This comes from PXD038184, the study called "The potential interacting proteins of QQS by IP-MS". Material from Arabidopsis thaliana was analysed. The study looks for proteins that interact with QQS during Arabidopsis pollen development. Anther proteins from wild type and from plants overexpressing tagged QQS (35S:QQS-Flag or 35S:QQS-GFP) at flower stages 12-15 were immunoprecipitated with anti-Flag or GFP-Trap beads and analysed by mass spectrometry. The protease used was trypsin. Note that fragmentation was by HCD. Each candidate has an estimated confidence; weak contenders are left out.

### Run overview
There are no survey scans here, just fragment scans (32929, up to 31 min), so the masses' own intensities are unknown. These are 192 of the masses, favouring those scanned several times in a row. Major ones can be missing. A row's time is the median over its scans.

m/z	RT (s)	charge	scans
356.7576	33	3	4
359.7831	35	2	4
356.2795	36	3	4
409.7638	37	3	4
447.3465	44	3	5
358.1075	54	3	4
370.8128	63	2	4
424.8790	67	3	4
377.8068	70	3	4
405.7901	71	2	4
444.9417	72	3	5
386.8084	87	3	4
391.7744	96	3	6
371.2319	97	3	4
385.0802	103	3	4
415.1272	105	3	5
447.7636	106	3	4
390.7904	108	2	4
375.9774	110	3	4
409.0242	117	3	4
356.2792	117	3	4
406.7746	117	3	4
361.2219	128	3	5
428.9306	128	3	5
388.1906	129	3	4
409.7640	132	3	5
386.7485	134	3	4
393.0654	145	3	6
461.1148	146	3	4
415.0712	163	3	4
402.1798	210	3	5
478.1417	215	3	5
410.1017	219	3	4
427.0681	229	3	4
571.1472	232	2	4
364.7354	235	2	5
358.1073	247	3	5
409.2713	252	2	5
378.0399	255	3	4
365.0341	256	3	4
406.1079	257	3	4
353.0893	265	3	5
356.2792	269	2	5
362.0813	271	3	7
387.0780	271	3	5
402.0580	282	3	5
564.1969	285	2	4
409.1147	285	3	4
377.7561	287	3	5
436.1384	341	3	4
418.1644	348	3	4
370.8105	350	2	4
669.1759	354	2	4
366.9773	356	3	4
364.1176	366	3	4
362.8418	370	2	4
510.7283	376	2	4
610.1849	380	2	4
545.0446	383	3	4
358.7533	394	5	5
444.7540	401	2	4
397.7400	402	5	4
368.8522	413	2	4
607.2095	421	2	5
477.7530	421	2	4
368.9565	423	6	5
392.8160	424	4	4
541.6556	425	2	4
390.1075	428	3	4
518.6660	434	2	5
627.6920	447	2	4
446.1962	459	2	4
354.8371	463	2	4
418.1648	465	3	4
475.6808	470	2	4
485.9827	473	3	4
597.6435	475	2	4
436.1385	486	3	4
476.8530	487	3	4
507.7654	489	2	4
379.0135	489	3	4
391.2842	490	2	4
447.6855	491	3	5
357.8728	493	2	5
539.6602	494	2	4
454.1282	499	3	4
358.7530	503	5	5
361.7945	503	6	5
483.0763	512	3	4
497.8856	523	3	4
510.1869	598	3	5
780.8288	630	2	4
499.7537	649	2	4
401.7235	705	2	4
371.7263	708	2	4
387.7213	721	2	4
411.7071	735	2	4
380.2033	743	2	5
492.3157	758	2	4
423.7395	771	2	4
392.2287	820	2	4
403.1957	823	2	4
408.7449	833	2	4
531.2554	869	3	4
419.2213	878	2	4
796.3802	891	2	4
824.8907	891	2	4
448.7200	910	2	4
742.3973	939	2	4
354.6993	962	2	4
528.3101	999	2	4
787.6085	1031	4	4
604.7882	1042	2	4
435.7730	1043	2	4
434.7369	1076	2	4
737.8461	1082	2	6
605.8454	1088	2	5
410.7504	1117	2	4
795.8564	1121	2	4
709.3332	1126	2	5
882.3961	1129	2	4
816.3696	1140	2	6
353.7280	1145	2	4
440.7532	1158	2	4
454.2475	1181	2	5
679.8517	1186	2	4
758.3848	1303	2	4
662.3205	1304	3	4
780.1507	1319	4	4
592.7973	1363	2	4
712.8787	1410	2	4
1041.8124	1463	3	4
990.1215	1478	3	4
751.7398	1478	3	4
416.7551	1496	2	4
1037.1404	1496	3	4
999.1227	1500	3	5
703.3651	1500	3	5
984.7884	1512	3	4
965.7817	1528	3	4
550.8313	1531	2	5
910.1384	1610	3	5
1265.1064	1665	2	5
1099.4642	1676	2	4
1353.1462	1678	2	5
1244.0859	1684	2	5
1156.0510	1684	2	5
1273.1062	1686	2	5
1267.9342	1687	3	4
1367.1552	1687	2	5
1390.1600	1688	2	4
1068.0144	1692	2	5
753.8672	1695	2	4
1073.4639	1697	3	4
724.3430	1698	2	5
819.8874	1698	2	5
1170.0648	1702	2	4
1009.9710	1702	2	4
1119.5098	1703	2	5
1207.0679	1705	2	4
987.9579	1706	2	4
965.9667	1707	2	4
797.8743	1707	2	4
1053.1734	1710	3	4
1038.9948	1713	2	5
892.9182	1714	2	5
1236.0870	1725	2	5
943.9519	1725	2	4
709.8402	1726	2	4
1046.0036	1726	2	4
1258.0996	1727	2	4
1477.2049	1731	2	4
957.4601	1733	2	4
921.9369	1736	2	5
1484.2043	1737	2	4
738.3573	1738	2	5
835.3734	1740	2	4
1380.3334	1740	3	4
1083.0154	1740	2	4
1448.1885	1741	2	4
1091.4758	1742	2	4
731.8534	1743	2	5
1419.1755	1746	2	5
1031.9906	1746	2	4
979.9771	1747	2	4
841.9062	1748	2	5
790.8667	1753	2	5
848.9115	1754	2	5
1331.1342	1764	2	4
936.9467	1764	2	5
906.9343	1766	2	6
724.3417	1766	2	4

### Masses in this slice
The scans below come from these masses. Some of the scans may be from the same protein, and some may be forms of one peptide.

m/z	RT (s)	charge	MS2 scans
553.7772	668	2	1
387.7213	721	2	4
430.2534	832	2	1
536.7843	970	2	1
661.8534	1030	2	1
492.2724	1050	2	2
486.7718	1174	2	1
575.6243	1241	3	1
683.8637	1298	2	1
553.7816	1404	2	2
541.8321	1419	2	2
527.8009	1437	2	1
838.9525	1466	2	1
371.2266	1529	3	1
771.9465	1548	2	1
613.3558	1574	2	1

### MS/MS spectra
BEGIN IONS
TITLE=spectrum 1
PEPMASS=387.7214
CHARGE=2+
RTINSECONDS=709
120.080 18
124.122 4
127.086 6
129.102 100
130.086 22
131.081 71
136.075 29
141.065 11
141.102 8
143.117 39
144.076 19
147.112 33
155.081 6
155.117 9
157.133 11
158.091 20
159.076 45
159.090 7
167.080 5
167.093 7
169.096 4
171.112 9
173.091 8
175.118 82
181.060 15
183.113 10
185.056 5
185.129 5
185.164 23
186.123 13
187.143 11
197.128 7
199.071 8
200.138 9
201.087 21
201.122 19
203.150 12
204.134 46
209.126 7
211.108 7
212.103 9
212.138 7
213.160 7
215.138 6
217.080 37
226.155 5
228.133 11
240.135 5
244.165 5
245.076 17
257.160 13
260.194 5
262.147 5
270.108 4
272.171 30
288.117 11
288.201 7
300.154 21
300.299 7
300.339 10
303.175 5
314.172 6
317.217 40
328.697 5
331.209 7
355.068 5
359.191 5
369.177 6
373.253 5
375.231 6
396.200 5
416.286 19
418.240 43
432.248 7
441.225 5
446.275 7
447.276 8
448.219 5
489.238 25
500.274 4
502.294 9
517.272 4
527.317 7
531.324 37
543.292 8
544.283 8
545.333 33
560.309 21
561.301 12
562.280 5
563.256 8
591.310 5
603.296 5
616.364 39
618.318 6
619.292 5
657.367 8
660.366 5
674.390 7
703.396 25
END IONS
Interpretation: ASAEVLGK
Chance of being right: 99%
Interpreted peaks: 129.102 y(1)-H2O, 130.086 y(1)-NH3, 131.081 a(2), 141.065 b(2)-H2O, 147.112 y(1), 159.076 b(2), 186.123 y(2)-H2O, 204.134 y(2), 212.103 b(3)-H2O, 270.108 int. SAE-H2O, 288.117 int. SAE, 300.154 int. AEV, 317.217 y(3), 416.286 y(4), 527.317 y(5)-H2O, 545.333 y(5), 616.364 y(6), 703.396 y(7)

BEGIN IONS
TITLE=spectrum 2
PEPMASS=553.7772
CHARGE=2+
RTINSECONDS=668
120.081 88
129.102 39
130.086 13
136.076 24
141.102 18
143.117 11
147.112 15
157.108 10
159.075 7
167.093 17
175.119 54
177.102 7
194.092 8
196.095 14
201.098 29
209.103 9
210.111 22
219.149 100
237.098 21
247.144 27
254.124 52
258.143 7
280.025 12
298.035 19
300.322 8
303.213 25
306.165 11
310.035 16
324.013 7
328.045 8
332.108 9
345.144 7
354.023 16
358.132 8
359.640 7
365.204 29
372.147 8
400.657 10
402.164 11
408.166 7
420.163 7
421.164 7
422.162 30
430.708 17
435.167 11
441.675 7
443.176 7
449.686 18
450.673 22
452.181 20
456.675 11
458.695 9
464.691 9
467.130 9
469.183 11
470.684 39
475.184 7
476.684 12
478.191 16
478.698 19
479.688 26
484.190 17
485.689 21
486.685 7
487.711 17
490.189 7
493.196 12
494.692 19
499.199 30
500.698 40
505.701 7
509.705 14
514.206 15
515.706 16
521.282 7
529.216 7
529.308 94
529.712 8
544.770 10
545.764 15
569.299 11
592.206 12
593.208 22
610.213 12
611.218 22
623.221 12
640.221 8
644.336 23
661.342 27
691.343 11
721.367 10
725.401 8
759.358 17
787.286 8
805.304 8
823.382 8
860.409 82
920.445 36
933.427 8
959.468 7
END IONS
Interpretation: FVTDDPEKR
Chance of being right: 99%
Interpreted peaks: 120.081 imm F, 157.108 y(1)-H2O, 175.119 y(1), 219.149 a(2), 247.144 b(2), 303.213 y(2), 332.108 int. TDD, 430.708 y(7)++, 529.308 y(4), 544.770 parent-H2O++, 644.336 y(5), 759.358 y(6), 860.409 y(7), 959.468 y(8)

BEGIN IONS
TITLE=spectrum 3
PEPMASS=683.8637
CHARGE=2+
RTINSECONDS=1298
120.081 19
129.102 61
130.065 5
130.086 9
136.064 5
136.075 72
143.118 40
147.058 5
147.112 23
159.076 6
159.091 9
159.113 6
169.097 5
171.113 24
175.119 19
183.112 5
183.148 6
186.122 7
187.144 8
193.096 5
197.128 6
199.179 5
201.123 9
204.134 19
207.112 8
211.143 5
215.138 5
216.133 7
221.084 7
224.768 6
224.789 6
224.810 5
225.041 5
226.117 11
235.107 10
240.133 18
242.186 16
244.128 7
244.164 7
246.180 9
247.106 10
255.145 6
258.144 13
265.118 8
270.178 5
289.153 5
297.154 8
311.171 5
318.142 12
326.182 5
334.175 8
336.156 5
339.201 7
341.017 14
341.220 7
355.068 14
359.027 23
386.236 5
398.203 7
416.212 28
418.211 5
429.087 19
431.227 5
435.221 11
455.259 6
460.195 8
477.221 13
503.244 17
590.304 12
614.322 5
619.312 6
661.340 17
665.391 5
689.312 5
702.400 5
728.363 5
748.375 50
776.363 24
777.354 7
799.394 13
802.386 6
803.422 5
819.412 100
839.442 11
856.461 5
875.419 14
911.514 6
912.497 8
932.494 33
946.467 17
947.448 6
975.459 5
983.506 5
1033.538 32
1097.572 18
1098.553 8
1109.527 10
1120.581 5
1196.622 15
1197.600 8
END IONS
Interpretation: VAYTIASALC[+71.0371]QR
Chance of being right: 75%
Interpreted peaks: 136.075 imm Y, 143.118 a(2), 171.113 b(2), 175.119 y(1), 318.142 int. AYT-H2O, 334.175 b(3), 336.156 int. AYT, 435.221 b(4), 460.195 y(3)-NH3, 477.221 y(3), 590.304 y(4), 661.340 y(5), 748.375 y(6), 802.386 y(7)-NH3, 819.412 y(7), 932.494 y(8), 1033.538 y(9)

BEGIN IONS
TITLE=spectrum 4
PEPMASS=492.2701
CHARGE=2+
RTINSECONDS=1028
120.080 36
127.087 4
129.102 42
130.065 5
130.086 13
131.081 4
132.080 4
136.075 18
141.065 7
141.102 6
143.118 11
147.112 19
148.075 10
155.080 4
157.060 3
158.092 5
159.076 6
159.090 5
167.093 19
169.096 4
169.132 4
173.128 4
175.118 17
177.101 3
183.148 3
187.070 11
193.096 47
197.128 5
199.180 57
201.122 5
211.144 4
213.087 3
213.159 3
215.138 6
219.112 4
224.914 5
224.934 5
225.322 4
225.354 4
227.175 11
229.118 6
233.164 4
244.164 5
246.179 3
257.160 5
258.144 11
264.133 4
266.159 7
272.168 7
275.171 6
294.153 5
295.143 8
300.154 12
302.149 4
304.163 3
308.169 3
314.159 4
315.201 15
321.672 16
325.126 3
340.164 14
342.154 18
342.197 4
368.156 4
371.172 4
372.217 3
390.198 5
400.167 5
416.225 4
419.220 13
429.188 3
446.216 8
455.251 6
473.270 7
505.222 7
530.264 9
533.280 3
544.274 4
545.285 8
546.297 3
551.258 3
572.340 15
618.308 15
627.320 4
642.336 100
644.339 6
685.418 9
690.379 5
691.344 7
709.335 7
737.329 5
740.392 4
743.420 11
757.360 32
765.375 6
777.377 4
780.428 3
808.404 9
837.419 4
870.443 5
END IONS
Interpretation: IIDPVC[+71.0371]PR
Chance of being right: 90%
Interpreted peaks: 158.092 y(1)-NH3, 175.118 y(1), 199.180 a(2), 227.175 b(2), 272.168 y(2), 321.672 y(5)++, 342.197 b(3), 371.172 int. PVC[+71.0371], 429.188 y(3)-NH3, 446.216 y(3), 545.285 y(4), 642.336 y(5), 757.360 y(6), 870.443 y(7)

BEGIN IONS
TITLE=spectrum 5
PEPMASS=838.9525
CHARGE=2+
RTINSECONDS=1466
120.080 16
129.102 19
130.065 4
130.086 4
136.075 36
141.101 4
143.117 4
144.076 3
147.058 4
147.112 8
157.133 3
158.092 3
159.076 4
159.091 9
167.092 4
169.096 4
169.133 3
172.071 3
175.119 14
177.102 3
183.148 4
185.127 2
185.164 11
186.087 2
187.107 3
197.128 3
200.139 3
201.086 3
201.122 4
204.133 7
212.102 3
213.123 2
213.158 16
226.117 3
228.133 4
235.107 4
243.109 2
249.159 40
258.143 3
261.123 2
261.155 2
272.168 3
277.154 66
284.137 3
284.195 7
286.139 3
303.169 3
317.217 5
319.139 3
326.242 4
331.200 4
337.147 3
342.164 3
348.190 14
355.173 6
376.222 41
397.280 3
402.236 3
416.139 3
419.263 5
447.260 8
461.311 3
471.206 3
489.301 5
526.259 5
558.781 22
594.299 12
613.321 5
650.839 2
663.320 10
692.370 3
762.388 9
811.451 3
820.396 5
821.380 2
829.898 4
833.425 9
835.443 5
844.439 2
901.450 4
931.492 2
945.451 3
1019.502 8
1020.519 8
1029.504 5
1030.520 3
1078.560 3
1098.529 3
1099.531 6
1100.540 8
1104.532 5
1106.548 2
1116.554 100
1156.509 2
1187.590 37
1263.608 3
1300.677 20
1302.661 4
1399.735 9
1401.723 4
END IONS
Interpretation: YIVIAPWAVHSTYR with an M+1 precursor
Chance of being right: 99%
Interpreted peaks: 136.075 imm Y, 141.101 int. AP-CO, 157.133 int. IA-CO, 158.092 y(1)-NH3, 159.091 imm W, 169.096 int. AP, 175.119 y(1), 185.127 int. IA, 185.164 int. IV-CO, 213.158 int. IV, 249.159 a(2), 277.154 b(2), 284.137 int. PW, 284.195 int. VIA, 326.242 int. IVI, 355.173 int. APW, 376.222 b(3), 397.280 int. IVIA, 461.311 a(4), 489.301 b(4), 526.259 y(4), 558.781 y(9)++, 594.299 y(10)++, 650.839 y(11)++, 663.320 y(5), 762.388 y(6), 833.425 y(7), 1019.502 y(8), 1099.531 y(9)-NH3, 1100.540 y(9)-NH3 isotope, 1116.554 y(9), 1187.590 y(10), 1300.677 y(11), 1399.735 y(12)

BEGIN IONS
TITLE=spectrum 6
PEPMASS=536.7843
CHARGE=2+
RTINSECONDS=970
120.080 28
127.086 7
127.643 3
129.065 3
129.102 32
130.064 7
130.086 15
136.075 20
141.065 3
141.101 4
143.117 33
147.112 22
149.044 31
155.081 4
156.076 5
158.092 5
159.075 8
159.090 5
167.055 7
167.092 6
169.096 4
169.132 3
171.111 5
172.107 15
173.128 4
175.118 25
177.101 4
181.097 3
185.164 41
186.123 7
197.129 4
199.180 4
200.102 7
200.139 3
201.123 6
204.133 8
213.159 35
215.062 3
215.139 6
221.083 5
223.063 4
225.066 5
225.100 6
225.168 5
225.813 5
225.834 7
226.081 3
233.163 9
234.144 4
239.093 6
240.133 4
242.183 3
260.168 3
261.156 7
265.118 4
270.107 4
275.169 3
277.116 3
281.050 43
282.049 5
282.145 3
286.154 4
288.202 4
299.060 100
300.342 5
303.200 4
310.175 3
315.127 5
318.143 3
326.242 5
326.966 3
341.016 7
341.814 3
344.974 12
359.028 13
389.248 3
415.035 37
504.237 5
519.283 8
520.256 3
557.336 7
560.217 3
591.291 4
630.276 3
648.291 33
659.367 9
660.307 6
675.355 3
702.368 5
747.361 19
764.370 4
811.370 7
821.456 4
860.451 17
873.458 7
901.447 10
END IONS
Interpretation: [+57.0215]-AADVGADLVGK
Chance of being right: 40%
Interpreted peaks: 129.065 b(1), 129.102 y(1)-H2O, 130.086 y(1)-NH3, 147.112 y(1), 172.107 a(2), 186.123 y(2)-H2O, 200.102 b(2), 204.133 y(2), 303.200 y(3), 315.127 b(3), 659.367 y(7), 873.458 y(9)

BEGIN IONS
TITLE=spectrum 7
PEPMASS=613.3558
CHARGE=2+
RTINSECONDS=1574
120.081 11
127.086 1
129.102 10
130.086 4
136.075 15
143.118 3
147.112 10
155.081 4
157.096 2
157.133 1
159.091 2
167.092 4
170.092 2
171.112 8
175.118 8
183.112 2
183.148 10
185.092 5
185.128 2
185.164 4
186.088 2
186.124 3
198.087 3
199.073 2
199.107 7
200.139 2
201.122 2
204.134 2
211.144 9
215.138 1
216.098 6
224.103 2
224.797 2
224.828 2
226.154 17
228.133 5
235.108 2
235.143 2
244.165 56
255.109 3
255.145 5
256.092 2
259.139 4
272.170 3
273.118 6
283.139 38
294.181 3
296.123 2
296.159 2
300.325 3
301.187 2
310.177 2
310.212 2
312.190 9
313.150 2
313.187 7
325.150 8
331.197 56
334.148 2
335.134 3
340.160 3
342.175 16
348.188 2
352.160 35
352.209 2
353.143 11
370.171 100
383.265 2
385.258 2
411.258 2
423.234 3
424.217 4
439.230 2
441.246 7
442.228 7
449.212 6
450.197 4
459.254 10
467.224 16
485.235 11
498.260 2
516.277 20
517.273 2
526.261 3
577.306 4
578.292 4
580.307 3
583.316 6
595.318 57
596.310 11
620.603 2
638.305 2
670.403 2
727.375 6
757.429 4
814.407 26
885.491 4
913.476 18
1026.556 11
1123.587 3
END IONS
Interpretation: LNLQSWVIPR
Chance of being right: 90%
Interpreted peaks: 159.091 imm W, 175.118 y(1), 200.139 a(2), 228.133 b(2), 255.145 y(2)-NH3, 272.170 y(2), 385.258 y(3), 670.403 y(5), 757.429 y(6), 885.491 y(7)

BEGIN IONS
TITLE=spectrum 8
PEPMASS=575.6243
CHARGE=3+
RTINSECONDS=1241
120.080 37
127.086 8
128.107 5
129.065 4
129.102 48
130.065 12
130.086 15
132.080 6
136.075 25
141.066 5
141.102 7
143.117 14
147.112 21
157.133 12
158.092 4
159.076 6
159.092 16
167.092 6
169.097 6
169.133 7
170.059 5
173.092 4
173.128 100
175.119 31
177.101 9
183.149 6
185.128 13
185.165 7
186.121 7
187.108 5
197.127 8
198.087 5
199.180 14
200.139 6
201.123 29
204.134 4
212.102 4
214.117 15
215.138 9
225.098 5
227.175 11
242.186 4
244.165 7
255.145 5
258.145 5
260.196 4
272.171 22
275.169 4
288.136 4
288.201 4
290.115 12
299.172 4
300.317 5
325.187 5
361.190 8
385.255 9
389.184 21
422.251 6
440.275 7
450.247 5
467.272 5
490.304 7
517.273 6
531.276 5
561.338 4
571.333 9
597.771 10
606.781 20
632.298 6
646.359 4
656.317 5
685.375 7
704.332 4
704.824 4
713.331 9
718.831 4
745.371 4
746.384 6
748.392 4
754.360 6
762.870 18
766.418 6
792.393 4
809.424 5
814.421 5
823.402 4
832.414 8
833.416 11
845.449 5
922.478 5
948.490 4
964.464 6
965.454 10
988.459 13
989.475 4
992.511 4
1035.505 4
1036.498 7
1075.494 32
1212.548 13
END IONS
Interpretation: SLVNVHSC[+71.0371]ENWLPR
Chance of being right: 90%
Interpreted peaks: 158.092 y(1)-NH3, 159.092 imm W, 173.128 a(2), 175.119 y(1), 201.123 b(2), 255.145 y(2)-NH3, 272.171 y(2), 385.255 y(3), 450.247 int. VNVH, 571.333 y(4), 597.771 y(9)-H2O++, 606.781 y(9)++, 656.317 y(10)++, 685.375 y(5), 704.332 y(11)-H2O++, 704.824 y(11)-NH3++, 713.331 y(11)++, 718.831 b(12)-NH3++, 754.360 y(12)-NH3++, 762.870 y(12)++, 814.421 y(6), 988.459 y(7), 1075.494 y(8), 1212.548 y(9)

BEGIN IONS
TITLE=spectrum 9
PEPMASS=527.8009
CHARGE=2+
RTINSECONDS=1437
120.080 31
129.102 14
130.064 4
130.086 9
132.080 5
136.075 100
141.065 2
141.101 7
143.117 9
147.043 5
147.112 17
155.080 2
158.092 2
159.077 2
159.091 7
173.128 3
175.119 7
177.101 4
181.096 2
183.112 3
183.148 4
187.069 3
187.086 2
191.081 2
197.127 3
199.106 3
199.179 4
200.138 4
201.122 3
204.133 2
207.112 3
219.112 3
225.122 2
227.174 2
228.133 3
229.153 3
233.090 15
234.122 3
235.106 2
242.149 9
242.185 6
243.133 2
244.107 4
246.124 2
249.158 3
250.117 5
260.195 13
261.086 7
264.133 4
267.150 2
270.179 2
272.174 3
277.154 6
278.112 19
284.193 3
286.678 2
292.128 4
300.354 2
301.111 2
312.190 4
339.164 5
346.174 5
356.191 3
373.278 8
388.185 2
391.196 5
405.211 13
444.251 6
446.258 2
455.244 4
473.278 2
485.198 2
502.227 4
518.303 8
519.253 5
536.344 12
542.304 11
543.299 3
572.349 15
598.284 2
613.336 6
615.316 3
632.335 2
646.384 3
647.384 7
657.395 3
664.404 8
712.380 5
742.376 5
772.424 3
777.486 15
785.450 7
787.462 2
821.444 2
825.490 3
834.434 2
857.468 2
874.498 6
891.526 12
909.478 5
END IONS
Interpretation: YNLQYLLK
Chance of being right: 99%
Interpreted peaks: 129.102 y(1)-H2O, 130.086 y(1)-NH3, 136.075 imm Y, 147.112 y(1), 199.179 int. LL-CO, 200.138 int. NL-CO, 227.174 int. LL, 228.133 int. NL, 242.149 int. LQ, 242.185 y(2)-H2O, 249.158 int. YL-CO, 250.117 a(2), 260.195 y(2), 261.086 b(2)-NH3, 264.133 int. QY-CO, 277.154 int. YL, 278.112 b(2), 292.128 int. QY, 356.191 int. NLQ, 373.278 y(3), 391.196 b(3), 405.211 int. LQY, 502.227 b(4)-NH3, 519.253 b(4), 536.344 y(4), 664.404 y(5), 777.486 y(6), 874.498 y(7)-NH3, 891.526 y(7)

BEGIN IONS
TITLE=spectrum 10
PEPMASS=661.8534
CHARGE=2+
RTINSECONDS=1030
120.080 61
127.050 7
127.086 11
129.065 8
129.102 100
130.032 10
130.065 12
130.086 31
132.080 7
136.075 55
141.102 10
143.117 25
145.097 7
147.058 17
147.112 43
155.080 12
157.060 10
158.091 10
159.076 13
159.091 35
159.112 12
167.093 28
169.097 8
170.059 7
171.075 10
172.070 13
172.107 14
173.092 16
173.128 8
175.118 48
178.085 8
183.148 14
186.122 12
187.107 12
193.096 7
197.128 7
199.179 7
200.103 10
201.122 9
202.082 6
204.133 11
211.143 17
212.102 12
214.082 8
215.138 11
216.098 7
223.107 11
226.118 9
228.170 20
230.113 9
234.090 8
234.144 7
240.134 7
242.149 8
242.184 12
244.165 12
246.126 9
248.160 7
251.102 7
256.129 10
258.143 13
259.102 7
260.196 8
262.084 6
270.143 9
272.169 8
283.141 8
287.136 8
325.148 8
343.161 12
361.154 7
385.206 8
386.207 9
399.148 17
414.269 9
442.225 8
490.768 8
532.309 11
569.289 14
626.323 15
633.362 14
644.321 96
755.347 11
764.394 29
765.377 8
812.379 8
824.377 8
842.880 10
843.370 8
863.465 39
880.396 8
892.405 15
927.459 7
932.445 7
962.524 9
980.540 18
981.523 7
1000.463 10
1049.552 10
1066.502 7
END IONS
Interpretation: ATTSVVMTGNLTK
Chance of being right: 99%
Interpreted peaks: 129.102 y(1)-H2O, 130.086 y(1)-NH3, 145.097 a(2), 147.112 y(1), 155.080 b(2)-H2O, 173.092 b(2), 248.160 y(2), 256.129 b(3)-H2O, 343.161 b(4)-H2O, 442.225 b(5)-H2O, 532.309 y(5), 626.323 y(12)++, 633.362 y(6), 764.394 y(7), 863.465 y(8), 962.524 y(9), 1049.552 y(10)

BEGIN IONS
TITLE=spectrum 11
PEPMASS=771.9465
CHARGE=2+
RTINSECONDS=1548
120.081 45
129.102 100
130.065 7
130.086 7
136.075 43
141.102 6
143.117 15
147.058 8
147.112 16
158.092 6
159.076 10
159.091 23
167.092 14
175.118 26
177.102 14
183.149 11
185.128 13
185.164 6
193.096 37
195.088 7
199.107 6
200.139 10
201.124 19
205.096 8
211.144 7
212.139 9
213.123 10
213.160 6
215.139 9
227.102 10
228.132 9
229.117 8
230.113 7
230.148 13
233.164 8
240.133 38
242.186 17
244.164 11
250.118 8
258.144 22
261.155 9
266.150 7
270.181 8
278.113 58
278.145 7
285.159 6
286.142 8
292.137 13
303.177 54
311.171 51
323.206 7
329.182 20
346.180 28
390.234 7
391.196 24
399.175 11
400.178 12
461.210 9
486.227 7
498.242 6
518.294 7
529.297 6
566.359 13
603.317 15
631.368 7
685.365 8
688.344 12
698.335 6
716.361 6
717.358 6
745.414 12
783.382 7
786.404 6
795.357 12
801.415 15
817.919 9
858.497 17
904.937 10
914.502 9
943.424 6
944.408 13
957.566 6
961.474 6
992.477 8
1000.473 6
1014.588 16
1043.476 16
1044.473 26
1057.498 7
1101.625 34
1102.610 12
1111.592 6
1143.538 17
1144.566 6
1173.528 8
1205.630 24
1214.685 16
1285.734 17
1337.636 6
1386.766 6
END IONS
Interpretation: [+57.0215]-VTALSGVLNLQGSVK
Chance of being right: 70%
Interpreted peaks: 129.102 a(1), 130.086 y(1)-NH3, 147.112 y(1), 230.148 a(2), 240.133 b(2)-H2O, 258.144 b(2), 270.181 int. GVL, 311.171 b(3)-H2O, 329.182 b(3), 390.234 y(4), 518.294 y(5), 529.297 b(5), 631.368 y(6), 745.414 y(7), 858.497 y(8), 957.566 y(9), 1014.588 y(10), 1101.625 y(11), 1214.685 y(12), 1285.734 y(13), 1386.766 y(14)

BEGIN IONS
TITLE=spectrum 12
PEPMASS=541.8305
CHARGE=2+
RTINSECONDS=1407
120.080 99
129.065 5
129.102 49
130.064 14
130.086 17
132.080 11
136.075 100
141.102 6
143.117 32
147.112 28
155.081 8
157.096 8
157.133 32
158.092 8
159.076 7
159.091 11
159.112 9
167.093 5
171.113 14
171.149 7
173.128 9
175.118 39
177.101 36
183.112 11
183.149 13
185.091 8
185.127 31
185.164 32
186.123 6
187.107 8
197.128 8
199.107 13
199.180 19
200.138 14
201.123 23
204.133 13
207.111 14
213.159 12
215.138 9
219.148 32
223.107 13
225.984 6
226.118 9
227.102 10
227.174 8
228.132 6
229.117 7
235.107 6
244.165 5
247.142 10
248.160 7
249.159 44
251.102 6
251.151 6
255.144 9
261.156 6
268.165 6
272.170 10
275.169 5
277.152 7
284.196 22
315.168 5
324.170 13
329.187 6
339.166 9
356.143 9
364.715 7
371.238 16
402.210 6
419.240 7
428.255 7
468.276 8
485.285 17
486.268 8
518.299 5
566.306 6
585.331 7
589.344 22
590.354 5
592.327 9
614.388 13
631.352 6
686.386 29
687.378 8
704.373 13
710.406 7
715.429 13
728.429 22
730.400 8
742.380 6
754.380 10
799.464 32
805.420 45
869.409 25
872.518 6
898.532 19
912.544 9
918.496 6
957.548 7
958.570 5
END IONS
Interpretation: AIVLTVDVPR
Chance of being right: 99%
Interpreted peaks: 157.133 a(2), 158.092 y(1)-NH3, 175.118 y(1), 185.127 b(2), 255.144 y(2)-NH3, 272.170 y(2), 284.196 b(3), 371.238 y(3), 486.268 y(4), 585.331 y(5), 686.386 y(6), 799.464 y(7), 898.532 y(8)

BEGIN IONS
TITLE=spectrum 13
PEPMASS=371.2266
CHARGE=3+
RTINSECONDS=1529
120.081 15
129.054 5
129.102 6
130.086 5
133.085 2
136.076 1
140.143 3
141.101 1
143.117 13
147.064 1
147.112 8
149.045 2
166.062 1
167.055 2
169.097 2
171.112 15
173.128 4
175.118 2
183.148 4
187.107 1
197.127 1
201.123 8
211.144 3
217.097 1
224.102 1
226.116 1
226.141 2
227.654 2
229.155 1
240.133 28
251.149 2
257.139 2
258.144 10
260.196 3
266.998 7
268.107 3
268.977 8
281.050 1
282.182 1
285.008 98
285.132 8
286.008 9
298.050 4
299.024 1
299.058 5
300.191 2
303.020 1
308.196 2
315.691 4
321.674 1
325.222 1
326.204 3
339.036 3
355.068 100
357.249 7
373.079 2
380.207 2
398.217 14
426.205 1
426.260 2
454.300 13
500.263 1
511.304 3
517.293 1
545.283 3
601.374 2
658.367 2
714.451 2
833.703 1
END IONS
Interpretation: LFHLFPPLK
Chance of being right: 99%
Interpreted peaks: 120.081 imm F, 129.102 y(1)-H2O, 130.086 y(1)-NH3, 147.112 y(1), 227.654 y(4)++, 260.196 y(2), 357.249 y(3), 380.207 b(3)-H2O, 398.217 b(3), 426.260 y(7)++, 454.300 y(4), 511.304 b(4), 601.374 y(5), 658.367 b(5), 714.451 y(6)

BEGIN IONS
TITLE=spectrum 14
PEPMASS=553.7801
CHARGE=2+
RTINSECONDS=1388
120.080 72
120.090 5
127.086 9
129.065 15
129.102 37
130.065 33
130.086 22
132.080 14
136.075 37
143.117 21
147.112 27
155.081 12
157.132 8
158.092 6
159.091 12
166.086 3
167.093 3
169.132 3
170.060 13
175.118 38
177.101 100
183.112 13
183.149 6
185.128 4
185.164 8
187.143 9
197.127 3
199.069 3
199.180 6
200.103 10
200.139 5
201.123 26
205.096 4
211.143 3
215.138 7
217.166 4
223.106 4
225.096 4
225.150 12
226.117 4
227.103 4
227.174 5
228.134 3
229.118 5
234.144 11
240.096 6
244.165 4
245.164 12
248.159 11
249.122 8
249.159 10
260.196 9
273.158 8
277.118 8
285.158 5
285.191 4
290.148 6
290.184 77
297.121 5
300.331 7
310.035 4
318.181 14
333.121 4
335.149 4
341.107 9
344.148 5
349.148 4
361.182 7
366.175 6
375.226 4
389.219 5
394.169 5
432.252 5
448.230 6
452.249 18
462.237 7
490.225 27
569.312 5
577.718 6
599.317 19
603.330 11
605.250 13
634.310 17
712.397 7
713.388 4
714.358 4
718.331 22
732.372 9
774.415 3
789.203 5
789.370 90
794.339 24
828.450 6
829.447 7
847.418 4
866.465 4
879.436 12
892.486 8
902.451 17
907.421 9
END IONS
Interpretation: [+57.0215]-FLALDEADR
Chance of being right: 85%
Interpreted peaks: 120.080 imm F, 157.132 int. LA-CO, 158.092 y(1)-NH3, 175.118 y(1), 177.101 a(1), 185.128 int. LA, 201.123 int. LD-CO, 205.096 b(1), 229.118 int. LD, 290.148 y(2), 290.184 a(2), 318.181 b(2), 361.182 y(3), 389.219 b(3), 490.225 y(4), 599.317 b(5)-H2O, 605.250 y(5), 718.331 y(6), 789.370 y(7), 902.451 y(8)

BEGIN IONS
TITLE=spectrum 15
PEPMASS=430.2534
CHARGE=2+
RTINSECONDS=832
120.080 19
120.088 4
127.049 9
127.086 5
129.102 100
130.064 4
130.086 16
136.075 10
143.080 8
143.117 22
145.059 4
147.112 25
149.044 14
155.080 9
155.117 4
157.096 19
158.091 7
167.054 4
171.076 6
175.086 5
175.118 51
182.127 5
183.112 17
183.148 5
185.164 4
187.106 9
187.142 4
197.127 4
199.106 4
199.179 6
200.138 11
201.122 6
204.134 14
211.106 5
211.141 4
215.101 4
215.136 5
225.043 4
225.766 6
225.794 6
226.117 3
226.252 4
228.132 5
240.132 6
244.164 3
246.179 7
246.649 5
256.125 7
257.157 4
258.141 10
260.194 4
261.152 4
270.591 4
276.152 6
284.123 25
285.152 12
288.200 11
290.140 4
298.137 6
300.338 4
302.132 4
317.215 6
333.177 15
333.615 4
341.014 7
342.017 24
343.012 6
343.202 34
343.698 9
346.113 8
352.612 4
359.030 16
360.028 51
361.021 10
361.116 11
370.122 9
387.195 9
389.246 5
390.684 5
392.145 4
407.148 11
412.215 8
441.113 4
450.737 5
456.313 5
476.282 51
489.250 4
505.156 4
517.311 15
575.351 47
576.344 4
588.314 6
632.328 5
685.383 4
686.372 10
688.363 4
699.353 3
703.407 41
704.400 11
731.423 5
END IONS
Interpretation: GVQVSTLR
Chance of being right: 99%
Interpreted peaks: 129.102 a(2), 157.096 b(2), 158.091 y(1)-NH3, 175.118 y(1), 257.157 a(3), 285.152 b(3), 288.200 y(2), 343.202 y(6)-H2O++, 343.698 y(6)-NH3++, 389.246 y(3), 476.282 y(4), 575.351 y(5), 685.383 b(7), 686.372 y(6)-NH3, 703.407 y(6)

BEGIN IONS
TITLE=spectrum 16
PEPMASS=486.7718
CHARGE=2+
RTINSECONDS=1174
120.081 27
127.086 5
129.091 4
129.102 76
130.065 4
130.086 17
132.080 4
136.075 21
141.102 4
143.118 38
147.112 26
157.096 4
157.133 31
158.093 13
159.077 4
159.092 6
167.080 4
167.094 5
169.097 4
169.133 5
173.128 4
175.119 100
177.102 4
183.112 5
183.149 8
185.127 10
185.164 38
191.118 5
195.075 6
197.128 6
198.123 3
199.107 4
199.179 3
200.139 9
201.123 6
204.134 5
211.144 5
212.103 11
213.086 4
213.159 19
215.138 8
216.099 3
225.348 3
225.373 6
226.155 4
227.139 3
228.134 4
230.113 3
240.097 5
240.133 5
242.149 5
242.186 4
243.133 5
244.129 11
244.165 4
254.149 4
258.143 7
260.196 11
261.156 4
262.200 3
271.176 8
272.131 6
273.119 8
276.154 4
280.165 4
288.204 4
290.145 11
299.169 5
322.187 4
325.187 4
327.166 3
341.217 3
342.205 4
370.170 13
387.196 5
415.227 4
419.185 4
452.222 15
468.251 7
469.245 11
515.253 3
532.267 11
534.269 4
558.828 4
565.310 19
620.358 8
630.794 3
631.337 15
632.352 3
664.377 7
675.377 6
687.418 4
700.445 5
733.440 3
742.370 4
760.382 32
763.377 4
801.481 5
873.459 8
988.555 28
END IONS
Interpretation: VLEVLEDR
Chance of being right: 99%
Interpreted peaks: 158.093 y(1)-NH3, 175.119 y(1), 185.164 a(2), 213.159 b(2), 272.131 y(2)-H2O, 273.119 y(2)-NH3, 290.145 y(2), 342.205 b(3), 419.185 y(3), 515.253 y(4)-NH3, 532.267 y(4), 631.337 y(5), 742.370 y(6)-H2O, 760.382 y(6), 873.459 y(7)

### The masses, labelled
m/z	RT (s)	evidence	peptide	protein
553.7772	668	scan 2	FVTDDPEKR	CER1
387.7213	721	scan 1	ASAEVLGK	RLK902 (or a close relative)
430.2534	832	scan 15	GVQVSTLR	CER1
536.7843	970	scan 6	[+57.0215]-AADVGADLVGK (only a guess)	AVP1, if the peptide is right
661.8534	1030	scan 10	ATTSVVMTGNLTK	CER1
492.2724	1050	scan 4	IIDPVC[+71.0371]PR	At5g26710
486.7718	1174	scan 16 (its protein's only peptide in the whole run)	VLEVLEDR	SSL13 (rests on one peptide)
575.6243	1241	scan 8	SLVNVHSC[+71.0371]ENWLPR	CER1
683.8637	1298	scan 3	VAYTIASALC[+71.0371]QR (uncertain)	CER1, if the peptide is right
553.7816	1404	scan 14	[+57.0215]-FLALDEADR	RH11 (or a close relative)
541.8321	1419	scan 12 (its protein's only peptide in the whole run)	AIVLTVDVPR	GLO4 (or a close relative) (rests on one peptide)
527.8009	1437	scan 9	YNLQYLLK	CER1
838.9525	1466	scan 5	YIVIAPWAVHSTYR with an M+1 precursor	CER1
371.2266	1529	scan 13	LFHLFPPLK	CER1 (or a close relative)
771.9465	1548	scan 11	[+57.0215]-VTALSGVLNLQGSVK (uncertain)	At5g26710, if the peptide is right
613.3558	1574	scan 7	LNLQSWVIPR	CER1

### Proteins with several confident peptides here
- Scans 2, 5, 7, 8, 9, 10, 13 and 15: 8 peptides of Very-long-chain aldehyde decarbonylase CER1 (CER1, F4HVY0). These scans cover residues 21-43, 231-239, 358-375, 447-459, 472-479 and 560-573 of its 625 residues. 1 of the peptides could also come from a close relative. Scan 3 may belong here too.